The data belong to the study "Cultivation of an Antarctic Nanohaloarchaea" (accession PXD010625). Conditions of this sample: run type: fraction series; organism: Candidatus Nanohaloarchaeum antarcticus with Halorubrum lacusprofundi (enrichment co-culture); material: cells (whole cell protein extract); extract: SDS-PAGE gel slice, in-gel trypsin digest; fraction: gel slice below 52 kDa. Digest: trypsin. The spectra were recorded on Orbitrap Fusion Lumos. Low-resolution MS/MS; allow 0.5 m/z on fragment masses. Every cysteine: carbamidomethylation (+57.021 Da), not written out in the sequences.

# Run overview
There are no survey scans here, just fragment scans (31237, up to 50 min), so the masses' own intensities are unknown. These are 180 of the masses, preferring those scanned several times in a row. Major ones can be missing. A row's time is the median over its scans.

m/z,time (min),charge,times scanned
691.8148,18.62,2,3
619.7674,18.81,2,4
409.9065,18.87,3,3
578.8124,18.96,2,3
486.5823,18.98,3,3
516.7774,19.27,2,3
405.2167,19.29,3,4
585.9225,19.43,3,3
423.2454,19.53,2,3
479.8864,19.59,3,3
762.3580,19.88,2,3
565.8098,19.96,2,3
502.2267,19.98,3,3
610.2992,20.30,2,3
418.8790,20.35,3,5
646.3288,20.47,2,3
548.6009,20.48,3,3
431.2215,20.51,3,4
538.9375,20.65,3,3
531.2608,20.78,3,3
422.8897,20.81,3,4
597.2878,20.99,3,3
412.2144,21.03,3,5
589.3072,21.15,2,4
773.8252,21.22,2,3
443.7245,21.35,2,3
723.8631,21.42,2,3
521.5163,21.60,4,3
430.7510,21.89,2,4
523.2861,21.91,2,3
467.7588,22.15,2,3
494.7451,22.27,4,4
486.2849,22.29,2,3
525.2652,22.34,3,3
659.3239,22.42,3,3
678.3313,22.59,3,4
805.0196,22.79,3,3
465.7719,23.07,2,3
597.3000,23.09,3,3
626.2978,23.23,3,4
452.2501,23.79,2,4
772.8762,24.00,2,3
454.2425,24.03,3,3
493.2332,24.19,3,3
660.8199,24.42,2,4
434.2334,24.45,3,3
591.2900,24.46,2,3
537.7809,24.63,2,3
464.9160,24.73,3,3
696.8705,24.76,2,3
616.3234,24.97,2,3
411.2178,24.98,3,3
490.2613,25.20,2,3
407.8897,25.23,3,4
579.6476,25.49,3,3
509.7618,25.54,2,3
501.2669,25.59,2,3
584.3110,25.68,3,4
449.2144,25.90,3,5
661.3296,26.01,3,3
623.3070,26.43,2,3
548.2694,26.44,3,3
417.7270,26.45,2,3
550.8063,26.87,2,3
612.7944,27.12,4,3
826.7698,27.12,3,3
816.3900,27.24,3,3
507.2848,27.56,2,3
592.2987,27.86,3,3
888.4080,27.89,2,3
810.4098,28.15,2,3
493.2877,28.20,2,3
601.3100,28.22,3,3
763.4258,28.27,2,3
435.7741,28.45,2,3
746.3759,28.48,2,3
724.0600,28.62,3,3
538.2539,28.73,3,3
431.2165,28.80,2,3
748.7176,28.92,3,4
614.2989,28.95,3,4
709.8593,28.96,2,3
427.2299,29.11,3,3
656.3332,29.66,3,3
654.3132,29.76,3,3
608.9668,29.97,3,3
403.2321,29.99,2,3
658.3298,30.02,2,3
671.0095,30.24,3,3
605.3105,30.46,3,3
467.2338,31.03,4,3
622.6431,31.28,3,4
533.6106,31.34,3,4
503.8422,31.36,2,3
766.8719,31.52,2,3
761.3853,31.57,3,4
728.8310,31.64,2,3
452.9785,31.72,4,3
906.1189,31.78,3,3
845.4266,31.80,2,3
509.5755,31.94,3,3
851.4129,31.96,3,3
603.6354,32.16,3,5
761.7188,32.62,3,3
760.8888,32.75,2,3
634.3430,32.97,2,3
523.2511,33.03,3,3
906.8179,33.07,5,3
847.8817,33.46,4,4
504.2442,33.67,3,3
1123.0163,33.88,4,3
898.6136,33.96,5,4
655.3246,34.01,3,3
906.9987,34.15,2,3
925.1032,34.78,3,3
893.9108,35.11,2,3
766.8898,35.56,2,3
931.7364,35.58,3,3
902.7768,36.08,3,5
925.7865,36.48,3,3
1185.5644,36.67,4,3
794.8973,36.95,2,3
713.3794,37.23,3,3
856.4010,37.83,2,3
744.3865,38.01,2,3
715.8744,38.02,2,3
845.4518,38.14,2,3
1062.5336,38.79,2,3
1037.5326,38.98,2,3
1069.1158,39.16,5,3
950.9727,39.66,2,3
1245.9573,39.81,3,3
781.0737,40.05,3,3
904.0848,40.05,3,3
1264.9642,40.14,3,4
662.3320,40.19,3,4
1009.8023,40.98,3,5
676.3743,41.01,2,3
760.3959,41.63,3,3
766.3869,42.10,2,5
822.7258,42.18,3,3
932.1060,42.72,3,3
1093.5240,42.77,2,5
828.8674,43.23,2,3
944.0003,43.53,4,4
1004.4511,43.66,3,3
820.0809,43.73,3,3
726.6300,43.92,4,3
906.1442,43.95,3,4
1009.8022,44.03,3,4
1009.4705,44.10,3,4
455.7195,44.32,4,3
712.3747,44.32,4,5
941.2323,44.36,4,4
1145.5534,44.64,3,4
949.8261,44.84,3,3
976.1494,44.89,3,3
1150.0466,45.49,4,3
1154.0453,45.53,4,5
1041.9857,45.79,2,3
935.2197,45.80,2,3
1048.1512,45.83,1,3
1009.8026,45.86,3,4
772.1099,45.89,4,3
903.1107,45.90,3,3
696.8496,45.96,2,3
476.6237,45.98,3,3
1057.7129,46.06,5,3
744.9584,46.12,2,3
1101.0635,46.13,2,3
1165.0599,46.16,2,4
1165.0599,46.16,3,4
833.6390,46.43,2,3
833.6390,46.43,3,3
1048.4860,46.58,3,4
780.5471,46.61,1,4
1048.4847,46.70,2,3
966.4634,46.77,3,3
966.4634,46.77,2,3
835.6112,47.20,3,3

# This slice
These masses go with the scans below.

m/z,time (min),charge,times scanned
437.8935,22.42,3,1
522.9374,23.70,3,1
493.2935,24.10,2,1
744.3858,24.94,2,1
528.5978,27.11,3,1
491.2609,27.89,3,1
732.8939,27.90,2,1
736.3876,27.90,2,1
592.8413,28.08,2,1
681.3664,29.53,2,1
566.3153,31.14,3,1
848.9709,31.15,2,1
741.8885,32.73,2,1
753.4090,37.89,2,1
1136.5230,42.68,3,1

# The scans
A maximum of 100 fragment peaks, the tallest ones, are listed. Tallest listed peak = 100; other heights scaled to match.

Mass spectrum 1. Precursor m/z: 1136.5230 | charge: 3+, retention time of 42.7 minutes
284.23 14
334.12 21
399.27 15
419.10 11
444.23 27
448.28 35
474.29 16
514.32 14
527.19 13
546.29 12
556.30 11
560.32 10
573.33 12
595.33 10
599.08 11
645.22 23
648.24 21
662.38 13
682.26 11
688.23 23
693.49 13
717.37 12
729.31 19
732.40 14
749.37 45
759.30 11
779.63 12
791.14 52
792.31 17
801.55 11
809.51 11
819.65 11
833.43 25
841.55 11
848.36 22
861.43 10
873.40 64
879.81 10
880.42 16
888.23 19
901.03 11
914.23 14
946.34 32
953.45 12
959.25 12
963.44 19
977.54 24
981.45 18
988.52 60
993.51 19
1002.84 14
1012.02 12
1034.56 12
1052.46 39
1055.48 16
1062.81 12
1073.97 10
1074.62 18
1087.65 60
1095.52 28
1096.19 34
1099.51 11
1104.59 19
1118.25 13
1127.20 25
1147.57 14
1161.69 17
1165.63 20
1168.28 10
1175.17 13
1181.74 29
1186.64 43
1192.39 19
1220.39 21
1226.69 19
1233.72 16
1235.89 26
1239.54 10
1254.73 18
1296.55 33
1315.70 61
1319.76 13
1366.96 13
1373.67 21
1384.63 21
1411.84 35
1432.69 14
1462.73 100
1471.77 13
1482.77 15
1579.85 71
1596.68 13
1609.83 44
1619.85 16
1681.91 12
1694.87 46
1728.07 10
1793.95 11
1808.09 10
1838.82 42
Proposed peptide: AVTDSDAGYDGISTFIVDPADDGFEVTTVWDK at M+1 (0.99)
Peak annotations: 1579.85 = y_14 | 1694.87 = y_15 | 749.37 = y_6 | 1052.46 = b_11 | 1411.84 = y_12 | 448.28 = y_3 | 1296.55 = y_11 | 1181.74 = y_10 | 977.54 = y_8 | 648.24 = y_5 | 1165.63 = b_12 | 1104.59 = b_22-H2O²⁺ | 880.42 = b_9 | 474.29 = b_5 | 1482.77 = y_13 | 732.40 = y_6-NH3 | 1147.57 = b_12-H2O | 717.37 = b_8 | 1793.95 = y_16

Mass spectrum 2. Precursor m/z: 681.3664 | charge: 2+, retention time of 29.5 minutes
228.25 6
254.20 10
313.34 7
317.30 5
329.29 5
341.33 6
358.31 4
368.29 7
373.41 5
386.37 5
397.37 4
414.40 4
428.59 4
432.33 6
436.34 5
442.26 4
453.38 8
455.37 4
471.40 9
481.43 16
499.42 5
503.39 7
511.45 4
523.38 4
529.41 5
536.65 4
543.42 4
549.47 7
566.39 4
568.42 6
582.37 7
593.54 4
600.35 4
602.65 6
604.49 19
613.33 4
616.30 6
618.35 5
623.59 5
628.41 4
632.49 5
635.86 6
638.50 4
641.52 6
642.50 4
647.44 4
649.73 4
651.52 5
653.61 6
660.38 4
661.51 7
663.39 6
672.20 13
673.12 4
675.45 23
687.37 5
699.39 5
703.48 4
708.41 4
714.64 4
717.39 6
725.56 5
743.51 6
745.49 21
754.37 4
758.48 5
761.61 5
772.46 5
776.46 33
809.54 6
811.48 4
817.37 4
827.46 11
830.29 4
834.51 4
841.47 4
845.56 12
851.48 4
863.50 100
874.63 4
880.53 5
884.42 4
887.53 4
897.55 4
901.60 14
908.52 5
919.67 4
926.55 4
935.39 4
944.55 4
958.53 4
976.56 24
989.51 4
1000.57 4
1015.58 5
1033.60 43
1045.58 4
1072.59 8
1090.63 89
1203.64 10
Proposed peptide: GTLGGLSTATADAVK (0.99)
Peak annotations: 863.50 = y_9 | 1090.63 = y_12 | 1033.60 = y_11 | 776.46 = y_8 | 976.56 = y_10 | 675.45 = y_7 | 604.49 = y_6 | 481.43 = b_6-H2O | 672.20 = prec-H2O²⁺ | 845.56 = y_9-H2O | 1203.64 = y_13 | 254.20 = b_3-H2O | 471.40 = a_6 | 1072.59 = y_12-H2O | 503.39 = y_5 | 368.29 = b_5-H2O | 432.33 = y_4 | 568.42 = b_7-H2O | 228.25 = y_2-H2O | 499.42 = b_6 | 317.30 = y_3 | 687.37 = b_8 | 1015.58 = y_11-H2O | 958.53 = y_10-H2O | 358.31 = a_5 | 841.47 = b_10-H2O | 1045.58 = b_12

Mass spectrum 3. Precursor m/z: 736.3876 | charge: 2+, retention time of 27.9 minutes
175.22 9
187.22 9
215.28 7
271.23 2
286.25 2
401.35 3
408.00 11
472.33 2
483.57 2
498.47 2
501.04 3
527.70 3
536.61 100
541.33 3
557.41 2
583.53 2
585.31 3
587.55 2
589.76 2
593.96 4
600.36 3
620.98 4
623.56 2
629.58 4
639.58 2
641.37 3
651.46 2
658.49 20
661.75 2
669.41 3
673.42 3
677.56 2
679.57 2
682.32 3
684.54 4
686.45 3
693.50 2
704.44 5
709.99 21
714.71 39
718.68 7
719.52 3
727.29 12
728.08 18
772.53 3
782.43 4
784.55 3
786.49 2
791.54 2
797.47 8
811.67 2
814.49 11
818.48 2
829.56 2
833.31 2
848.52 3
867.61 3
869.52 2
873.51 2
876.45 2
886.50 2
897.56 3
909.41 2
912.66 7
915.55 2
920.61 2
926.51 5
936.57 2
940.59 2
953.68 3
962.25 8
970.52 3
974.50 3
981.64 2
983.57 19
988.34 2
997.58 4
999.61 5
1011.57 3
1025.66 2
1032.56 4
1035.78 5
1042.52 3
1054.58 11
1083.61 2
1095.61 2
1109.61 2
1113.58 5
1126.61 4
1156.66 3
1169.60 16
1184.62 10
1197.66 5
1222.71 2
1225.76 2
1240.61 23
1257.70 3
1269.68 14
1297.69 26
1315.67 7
Proposed peptide: TLADAGERPMAALR (0.99)
Peak annotations: 536.61 = y_10²⁺ | 1297.69 = b_13 | 1240.61 = y_12-NH3 | 658.49 = y_6 | 983.57 = y_9-NH3 | 1169.60 = y_11-NH3 | 1269.68 = a_13 | 727.29 = prec-H2O²⁺ | 408.00 = y_7²⁺ or b_8²⁺ | 1054.58 = y_10-NH3 | 814.49 = b_8 or y_7 | 1184.62 = b_12 | 187.22 = a_2 | 175.22 = y_1 | 215.28 = b_2 | 1113.58 = b_11 | 1257.70 = y_12 | 1042.52 = b_10 | 1156.66 = a_12 | 401.35 = b_4 | 1095.61 = b_11-H2O | 786.49 = a_8 | 286.25 = b_3 | 472.33 = b_5 | 271.23 = y_2-NH3

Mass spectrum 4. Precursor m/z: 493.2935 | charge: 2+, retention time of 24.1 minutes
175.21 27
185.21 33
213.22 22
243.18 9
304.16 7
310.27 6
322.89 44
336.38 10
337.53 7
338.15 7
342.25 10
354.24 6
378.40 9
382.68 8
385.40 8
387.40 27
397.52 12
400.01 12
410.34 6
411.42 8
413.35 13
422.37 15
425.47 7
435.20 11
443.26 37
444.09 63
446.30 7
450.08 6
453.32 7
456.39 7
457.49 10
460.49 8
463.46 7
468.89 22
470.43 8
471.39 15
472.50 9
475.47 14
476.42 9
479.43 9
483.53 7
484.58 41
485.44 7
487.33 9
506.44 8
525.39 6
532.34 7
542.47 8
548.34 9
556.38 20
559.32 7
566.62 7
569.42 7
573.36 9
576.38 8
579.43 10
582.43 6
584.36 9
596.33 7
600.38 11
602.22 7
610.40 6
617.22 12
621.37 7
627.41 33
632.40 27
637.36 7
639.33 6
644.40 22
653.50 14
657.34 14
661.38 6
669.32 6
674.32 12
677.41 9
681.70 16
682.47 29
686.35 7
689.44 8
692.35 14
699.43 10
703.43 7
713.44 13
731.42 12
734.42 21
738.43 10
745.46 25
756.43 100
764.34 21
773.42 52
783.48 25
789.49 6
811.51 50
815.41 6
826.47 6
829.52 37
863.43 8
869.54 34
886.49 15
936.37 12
Proposed peptide: VLEAIRER (0.95)
Peak annotations: 756.43 = y_6-NH3 | 444.09 = y_7²⁺ | 773.42 = y_6 | 811.51 = b_7 | 322.89 = y_5²⁺ | 484.58 = prec-H2O²⁺ | 869.54 = y_7-NH3 | 185.21 = a_2 | 627.41 = y_5-NH3 | 682.47 = b_6 | 387.40 = y_6²⁺ | 175.21 = y_1 | 213.22 = b_2 | 644.40 = y_5 | 556.38 = y_4-NH3 | 886.49 = y_7 | 413.35 = b_4 | 342.25 = b_3 | 573.36 = y_4 | 304.16 = y_2

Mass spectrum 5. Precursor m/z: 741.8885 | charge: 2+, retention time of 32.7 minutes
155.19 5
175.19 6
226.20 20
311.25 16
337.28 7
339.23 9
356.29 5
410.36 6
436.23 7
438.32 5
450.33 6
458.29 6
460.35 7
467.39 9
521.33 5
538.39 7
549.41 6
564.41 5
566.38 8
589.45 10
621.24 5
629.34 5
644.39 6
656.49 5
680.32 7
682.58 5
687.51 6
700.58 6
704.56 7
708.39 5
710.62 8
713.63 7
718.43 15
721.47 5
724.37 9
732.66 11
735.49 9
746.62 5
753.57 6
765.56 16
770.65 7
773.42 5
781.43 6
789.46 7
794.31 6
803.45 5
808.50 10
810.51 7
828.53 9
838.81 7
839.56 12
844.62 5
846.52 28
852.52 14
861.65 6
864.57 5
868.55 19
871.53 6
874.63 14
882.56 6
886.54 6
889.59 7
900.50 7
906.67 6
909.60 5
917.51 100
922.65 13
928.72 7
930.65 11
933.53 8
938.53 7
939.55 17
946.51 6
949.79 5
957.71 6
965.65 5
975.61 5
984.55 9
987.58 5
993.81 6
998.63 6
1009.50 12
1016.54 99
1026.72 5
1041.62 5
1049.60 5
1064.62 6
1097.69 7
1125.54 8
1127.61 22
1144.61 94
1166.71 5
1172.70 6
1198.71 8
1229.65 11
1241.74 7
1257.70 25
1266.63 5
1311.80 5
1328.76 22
Proposed peptide: GPALQVAQEEWVR (0.99)
Peak annotations: 917.51 = y_7 | 1016.54 = y_8 | 1144.61 = y_9 | 846.52 = y_6 | 1257.70 = y_10 | 1328.76 = y_11 | 1127.61 = y_9-NH3 | 226.20 = b_3 | 311.25 = a_4 | 765.56 = b_8 | 718.43 = y_5 | 589.45 = y_4 | 339.23 = b_4 | 828.53 = y_6-H2O | 467.39 = b_5 | 566.38 = b_6 | 900.50 = y_7-NH3 | 460.35 = y_3 | 538.39 = a_6 | 998.63 = y_8-H2O | 175.19 = y_1 | 450.33 = b_5-NH3 | 549.41 = b_6-NH3 | 155.19 = b_2 | 1311.80 = y_11-NH3

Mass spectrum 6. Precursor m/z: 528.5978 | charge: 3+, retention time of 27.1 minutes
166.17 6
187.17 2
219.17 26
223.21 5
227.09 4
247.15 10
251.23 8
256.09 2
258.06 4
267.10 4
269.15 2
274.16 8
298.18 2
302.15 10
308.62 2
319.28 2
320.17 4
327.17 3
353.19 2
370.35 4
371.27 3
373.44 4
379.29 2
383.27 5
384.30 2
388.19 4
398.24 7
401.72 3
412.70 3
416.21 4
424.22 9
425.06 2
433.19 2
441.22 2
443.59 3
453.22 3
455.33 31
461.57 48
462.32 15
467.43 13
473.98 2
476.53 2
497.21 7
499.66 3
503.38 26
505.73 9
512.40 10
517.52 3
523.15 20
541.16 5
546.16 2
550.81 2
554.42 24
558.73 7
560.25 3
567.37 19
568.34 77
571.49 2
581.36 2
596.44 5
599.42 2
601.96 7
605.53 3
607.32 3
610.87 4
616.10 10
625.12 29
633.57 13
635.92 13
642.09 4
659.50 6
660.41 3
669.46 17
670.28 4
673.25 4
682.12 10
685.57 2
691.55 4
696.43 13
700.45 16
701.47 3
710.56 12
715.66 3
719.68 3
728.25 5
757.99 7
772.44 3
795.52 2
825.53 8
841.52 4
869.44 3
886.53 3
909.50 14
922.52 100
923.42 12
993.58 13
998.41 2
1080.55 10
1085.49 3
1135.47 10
Proposed peptide: FVAGESAPEAIEHAR (0.99)
Peak annotations: 922.52 = y_8 | 461.57 = y_8²⁺ | 219.17 = a_2 | 669.46 = y_13²⁺ | 696.43 = y_6 | 993.58 = y_9 | 923.42 = y_8 13C | 1080.55 = y_10 | 512.40 = y_4 | 247.15 = b_2 | 825.53 = y_7 | 383.27 = y_3 | 605.53 = y_11²⁺ | 607.32 = y_5-H2O | 384.30 = y_3 13C

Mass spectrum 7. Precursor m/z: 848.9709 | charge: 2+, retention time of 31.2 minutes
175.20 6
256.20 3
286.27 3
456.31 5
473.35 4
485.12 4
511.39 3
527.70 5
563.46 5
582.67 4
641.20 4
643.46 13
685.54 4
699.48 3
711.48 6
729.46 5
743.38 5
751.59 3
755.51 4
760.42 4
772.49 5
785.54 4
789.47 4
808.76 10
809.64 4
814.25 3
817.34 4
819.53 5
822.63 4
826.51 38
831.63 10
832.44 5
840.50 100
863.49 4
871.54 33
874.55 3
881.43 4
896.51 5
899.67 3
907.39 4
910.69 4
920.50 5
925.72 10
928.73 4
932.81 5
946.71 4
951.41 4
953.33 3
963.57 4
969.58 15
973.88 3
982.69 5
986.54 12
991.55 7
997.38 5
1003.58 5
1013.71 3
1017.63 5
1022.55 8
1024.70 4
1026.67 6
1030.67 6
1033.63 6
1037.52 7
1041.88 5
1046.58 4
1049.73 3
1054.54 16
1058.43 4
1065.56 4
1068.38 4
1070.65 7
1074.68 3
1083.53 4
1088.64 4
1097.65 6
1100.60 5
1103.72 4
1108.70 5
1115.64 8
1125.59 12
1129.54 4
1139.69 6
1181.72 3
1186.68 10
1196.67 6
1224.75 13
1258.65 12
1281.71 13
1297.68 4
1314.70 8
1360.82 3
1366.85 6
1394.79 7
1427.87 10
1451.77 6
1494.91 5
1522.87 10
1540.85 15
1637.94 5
Proposed peptide: RLLQAEDVEAVGLGAR (0.99)
Peak annotations: 826.51 = b_7 | 871.54 = y_9 | 1054.54 = b_9 | 1540.85 = y_15 | 969.58 = y_10-NH3 | 1281.71 = b_12 | 643.46 = y_7 | 1224.75 = b_11 | 986.54 = y_10 | 1125.59 = b_10 | 1522.87 = b_15 | 1186.68 = y_12 | 925.72 = b_8 | 1427.87 = y_14 | 1115.64 = y_11 | 1314.70 = y_13 | 1394.79 = b_13 | 1037.52 = b_9-NH3 | 711.48 = b_6 | 1196.67 = a_11 | 1451.77 = b_14 | 175.20 = y_1 | 1366.85 = a_13 | 1494.91 = a_15 | 456.31 = y_5-NH3 | 772.49 = y_8 | 1108.70 = b_10-NH3 | 1297.68 = y_13-NH3 | 473.35 = y_5 | 755.51 = y_8-NH3 | 511.39 = b_4 | 286.27 = y_3-NH3

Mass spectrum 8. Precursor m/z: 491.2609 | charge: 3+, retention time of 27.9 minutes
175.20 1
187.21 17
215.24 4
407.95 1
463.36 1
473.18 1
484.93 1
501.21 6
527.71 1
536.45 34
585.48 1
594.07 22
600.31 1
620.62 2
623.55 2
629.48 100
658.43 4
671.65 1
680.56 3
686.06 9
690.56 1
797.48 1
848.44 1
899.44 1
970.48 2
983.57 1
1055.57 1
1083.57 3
Proposed peptide: TLADAGERPMAALR (0.99)
Peak annotations: 629.48 = y_12²⁺ | 536.45 = y_10²⁺ | 594.07 = y_11²⁺ | 187.21 = a_2 | 686.06 = y_13²⁺ | 215.24 = b_2 | 620.62 = y_12-H2O²⁺

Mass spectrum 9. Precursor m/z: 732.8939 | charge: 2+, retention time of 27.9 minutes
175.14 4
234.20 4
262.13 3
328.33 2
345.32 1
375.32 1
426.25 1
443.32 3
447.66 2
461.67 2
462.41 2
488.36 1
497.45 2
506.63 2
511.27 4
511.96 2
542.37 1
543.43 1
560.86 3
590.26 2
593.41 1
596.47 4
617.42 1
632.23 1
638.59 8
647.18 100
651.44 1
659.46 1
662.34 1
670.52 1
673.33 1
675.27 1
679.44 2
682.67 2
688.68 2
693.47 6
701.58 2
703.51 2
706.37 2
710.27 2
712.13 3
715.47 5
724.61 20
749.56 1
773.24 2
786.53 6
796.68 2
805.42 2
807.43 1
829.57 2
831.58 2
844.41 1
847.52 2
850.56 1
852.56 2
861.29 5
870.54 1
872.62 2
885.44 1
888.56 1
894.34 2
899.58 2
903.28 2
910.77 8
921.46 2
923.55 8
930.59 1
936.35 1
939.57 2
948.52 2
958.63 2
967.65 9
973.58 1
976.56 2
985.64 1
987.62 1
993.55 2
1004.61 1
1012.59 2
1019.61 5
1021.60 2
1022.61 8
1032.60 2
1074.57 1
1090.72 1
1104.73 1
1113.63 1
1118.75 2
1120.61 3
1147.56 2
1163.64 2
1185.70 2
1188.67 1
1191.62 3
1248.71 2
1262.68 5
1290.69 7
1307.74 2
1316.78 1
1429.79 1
Proposed peptide: GDNRVHGWVVAVR (0.98)
Peak annotations: 647.18 = y_11²⁺ | 724.61 = prec-NH3²⁺ | 923.55 = y_8 | 1022.61 = y_9 | 1290.69 = b_12 | 786.53 = y_7 | 1262.68 = a_12 | 596.47 = b_11²⁺ | 175.14 = y_1 | 560.86 = b_10²⁺ | 1120.61 = b_10 | 1191.62 = b_11 | 443.32 = b_4 | 679.44 = b_6 | 462.41 = y_8²⁺

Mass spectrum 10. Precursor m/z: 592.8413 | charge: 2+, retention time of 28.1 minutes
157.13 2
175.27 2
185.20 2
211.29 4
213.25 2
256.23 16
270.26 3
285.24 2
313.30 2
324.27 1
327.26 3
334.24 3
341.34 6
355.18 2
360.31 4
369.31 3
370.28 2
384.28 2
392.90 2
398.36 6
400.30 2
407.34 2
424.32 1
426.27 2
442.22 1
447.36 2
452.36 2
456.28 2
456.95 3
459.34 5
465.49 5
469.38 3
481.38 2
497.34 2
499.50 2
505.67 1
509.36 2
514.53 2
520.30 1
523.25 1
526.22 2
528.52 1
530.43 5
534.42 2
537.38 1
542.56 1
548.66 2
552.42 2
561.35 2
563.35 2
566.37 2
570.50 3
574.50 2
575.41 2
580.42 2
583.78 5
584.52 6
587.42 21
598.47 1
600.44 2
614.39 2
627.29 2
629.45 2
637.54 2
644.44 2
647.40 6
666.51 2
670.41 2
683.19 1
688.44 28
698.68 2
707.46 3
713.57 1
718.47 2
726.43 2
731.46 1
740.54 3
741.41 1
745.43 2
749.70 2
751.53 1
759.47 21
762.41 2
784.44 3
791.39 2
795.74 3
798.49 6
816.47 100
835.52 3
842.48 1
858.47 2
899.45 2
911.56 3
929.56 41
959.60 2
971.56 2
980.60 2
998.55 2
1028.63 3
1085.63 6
Proposed peptide: VGVLGATGAVGQR (0.99)
Peak annotations: 816.47 = y_9 | 929.56 = y_10 | 688.44 = y_7 | 759.47 = y_8 | 587.42 = y_6 | 256.23 = b_3 | 1085.63 = y_12 | 341.34 = a_4 | 798.49 = y_9-H2O | 398.36 = a_5 | 465.49 = y_10²⁺ | 530.43 = y_5 | 459.34 = y_4 | 360.31 = y_3 | 911.56 = y_10-H2O | 1028.63 = y_11 | 469.38 = a_6 | 369.31 = b_4 | 726.43 = b_9 | 497.34 = b_6 | 580.42 = b_7-H2O | 175.27 = y_1

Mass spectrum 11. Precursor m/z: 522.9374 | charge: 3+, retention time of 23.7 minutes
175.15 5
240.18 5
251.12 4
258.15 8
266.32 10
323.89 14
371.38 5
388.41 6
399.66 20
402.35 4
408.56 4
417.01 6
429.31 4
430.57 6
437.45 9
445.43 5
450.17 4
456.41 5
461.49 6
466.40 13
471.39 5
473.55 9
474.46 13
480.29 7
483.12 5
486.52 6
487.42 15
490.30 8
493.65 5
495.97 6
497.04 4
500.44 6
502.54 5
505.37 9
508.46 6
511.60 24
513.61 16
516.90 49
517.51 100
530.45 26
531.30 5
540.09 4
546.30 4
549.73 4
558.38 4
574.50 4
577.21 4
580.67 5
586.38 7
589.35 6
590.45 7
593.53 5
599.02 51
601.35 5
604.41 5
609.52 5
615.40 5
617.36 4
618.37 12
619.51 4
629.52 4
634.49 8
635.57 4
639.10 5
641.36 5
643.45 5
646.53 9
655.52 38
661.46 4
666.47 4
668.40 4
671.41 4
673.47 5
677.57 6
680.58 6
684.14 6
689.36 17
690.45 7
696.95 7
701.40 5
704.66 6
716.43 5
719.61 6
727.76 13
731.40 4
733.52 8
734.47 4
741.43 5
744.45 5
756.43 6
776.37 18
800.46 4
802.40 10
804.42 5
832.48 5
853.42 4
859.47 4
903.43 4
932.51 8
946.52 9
Proposed peptide: EQIHQAVDDSLRR (0.99)
Peak annotations: 599.02 = y_10²⁺ | 516.90 = prec-H2O³⁺ | 655.52 = y_11²⁺ | 530.45 = y_9²⁺ | 399.66 = y_10³⁺ | 689.36 = b_6-H2O | 323.89 = y_5²⁺ | 466.40 = y_8²⁺ | 618.37 = b_5-H2O | 266.32 = y_4²⁺ | 437.45 = y_11³⁺ | 646.53 = y_5 or y_11-H2O²⁺ | 490.30 = b_4-H2O | 258.15 = b_2 | 690.45 = b_6-H2O 13C | 175.15 = y_1 | 619.51 = b_5-H2O 13C

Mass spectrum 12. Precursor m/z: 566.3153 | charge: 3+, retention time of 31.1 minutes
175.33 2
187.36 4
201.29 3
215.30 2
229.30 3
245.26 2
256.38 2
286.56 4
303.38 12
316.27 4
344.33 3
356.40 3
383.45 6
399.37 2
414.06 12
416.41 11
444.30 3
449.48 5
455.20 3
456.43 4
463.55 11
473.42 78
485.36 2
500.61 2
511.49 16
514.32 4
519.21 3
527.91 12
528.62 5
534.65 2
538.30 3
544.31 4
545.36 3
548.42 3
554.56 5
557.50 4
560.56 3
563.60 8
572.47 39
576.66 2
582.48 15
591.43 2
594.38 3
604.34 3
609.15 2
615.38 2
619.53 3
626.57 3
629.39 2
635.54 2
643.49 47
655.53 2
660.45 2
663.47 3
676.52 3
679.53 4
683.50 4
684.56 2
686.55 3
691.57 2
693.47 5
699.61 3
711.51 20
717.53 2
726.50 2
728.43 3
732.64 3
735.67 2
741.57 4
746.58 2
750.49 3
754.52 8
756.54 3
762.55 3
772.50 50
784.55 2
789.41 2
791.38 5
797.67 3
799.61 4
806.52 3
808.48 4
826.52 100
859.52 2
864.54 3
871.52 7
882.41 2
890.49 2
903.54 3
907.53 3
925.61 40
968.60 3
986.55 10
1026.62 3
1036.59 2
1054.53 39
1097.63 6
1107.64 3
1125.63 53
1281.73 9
The same neutral mass as scan 7, at another charge and at about the same time. Shared peaks include that scan's b_9, b_10, b_12, y_5, y_7, y_8, y_9 and y_10.
Proposed peptide: RLLQAEDVEAVGLGAR (0.99)
Peak annotations: 826.52 = b_7 | 473.42 = y_5 | 1125.63 = b_10 | 772.50 = y_8 | 643.49 = y_7 | 925.61 = b_8 | 1054.53 = b_9 | 572.47 = y_6 | 711.51 = b_6 | 511.49 = b_4 | 582.48 = b_5 | 303.38 = y_3 | 414.06 = b_7²⁺ | 527.91 = b_9²⁺ | 463.55 = b_8²⁺ | 416.41 = y_4 | 986.55 = y_10 | 1281.73 = b_12 | 563.60 = b_10²⁺ | 871.52 = y_9 | 383.45 = b_3 | 693.47 = b_6-H2O | 808.48 = b_7-H2O | 399.37 = y_4-NH3 | 726.50 = b_14²⁺

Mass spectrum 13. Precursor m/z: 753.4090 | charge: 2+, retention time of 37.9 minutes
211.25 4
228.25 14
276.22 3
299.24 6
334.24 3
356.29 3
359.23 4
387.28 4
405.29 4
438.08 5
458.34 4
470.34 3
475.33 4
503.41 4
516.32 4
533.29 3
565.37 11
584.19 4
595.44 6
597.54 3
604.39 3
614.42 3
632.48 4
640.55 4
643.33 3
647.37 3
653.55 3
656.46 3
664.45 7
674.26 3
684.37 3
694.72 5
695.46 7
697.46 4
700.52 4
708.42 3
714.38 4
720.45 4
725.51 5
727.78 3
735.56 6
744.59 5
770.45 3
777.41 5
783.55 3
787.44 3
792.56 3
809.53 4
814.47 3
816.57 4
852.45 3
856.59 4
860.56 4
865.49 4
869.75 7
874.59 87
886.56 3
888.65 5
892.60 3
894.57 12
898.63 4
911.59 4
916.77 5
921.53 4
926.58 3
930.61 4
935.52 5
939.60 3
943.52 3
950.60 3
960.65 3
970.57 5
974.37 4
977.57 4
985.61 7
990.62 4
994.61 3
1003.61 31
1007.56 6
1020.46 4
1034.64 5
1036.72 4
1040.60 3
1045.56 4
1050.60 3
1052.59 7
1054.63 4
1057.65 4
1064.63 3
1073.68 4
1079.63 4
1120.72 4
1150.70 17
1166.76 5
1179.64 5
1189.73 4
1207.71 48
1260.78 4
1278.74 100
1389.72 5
Proposed peptide: VQAGFEPLVSGFVR (0.99)
Peak annotations: 1278.74 = y_12 | 874.59 = y_8 | 1207.71 = y_11 | 1003.61 = y_9 | 1150.70 = y_10 | 228.25 = b_2 | 565.37 = y_5 | 664.45 = y_6 | 985.61 = y_9-H2O | 299.24 = b_3 | 211.25 = b_2-NH3 | 1057.65 = a_11 | 1260.78 = y_12-H2O | 856.59 = y_8-H2O | 503.41 = b_5 | 1189.73 = y_11-H2O | 632.48 = b_6 | 475.33 = a_5 | 647.37 = y_6-NH3 | 356.29 = b_4 | 614.42 = b_6-H2O

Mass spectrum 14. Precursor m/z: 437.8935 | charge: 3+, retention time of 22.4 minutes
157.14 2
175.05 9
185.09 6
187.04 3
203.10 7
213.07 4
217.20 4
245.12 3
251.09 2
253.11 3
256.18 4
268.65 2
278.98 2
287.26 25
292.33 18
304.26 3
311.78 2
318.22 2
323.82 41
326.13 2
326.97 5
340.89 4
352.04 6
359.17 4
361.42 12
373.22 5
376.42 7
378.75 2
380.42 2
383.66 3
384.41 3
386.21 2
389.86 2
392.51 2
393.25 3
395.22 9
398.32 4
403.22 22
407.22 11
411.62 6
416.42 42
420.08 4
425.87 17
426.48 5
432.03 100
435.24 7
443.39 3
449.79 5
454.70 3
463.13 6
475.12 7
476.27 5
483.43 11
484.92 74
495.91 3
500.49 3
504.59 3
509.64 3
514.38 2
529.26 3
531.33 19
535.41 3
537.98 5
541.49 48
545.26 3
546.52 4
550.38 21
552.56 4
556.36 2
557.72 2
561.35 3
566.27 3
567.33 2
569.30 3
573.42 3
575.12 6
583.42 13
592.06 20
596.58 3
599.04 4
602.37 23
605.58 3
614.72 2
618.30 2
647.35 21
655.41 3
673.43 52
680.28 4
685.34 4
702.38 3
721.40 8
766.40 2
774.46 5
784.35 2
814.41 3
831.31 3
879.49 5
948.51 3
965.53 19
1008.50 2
Proposed peptide: unknown

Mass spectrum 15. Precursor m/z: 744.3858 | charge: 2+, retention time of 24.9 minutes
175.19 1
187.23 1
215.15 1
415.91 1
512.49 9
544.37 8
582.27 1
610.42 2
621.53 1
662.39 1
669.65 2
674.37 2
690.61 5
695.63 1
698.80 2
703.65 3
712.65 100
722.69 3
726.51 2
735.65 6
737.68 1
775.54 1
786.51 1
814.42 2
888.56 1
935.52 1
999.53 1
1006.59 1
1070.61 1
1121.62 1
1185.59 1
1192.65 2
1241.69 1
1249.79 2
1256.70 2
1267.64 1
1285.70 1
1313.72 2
Proposed peptide: TLADAGERPM[+15.9949]AALR (0.90)
Peak annotations: 544.37 = y_10²⁺ | 735.65 = prec-H2O²⁺ | 1313.72 = b_13

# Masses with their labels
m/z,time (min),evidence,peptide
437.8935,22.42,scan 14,unknown
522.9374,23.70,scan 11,EQIHQAVDDSLRR
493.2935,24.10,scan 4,VLEAIRER
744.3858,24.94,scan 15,TLADAGERPM[+15.9949]AALR
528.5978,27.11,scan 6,FVAGESAPEAIEHAR
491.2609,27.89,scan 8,TLADAGERPMAALR
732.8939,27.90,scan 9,GDNRVHGWVVAVR
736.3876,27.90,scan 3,TLADAGERPMAALR
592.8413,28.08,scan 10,VGVLGATGAVGQR
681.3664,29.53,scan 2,GTLGGLSTATADAVK
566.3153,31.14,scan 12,RLLQAEDVEAVGLGAR
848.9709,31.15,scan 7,RLLQAEDVEAVGLGAR
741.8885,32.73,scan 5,GPALQVAQEEWVR
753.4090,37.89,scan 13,VQAGFEPLVSGFVR
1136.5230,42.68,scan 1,AVTDSDAGYDGISTFIVDPADDGFEVTTVWDK at M+1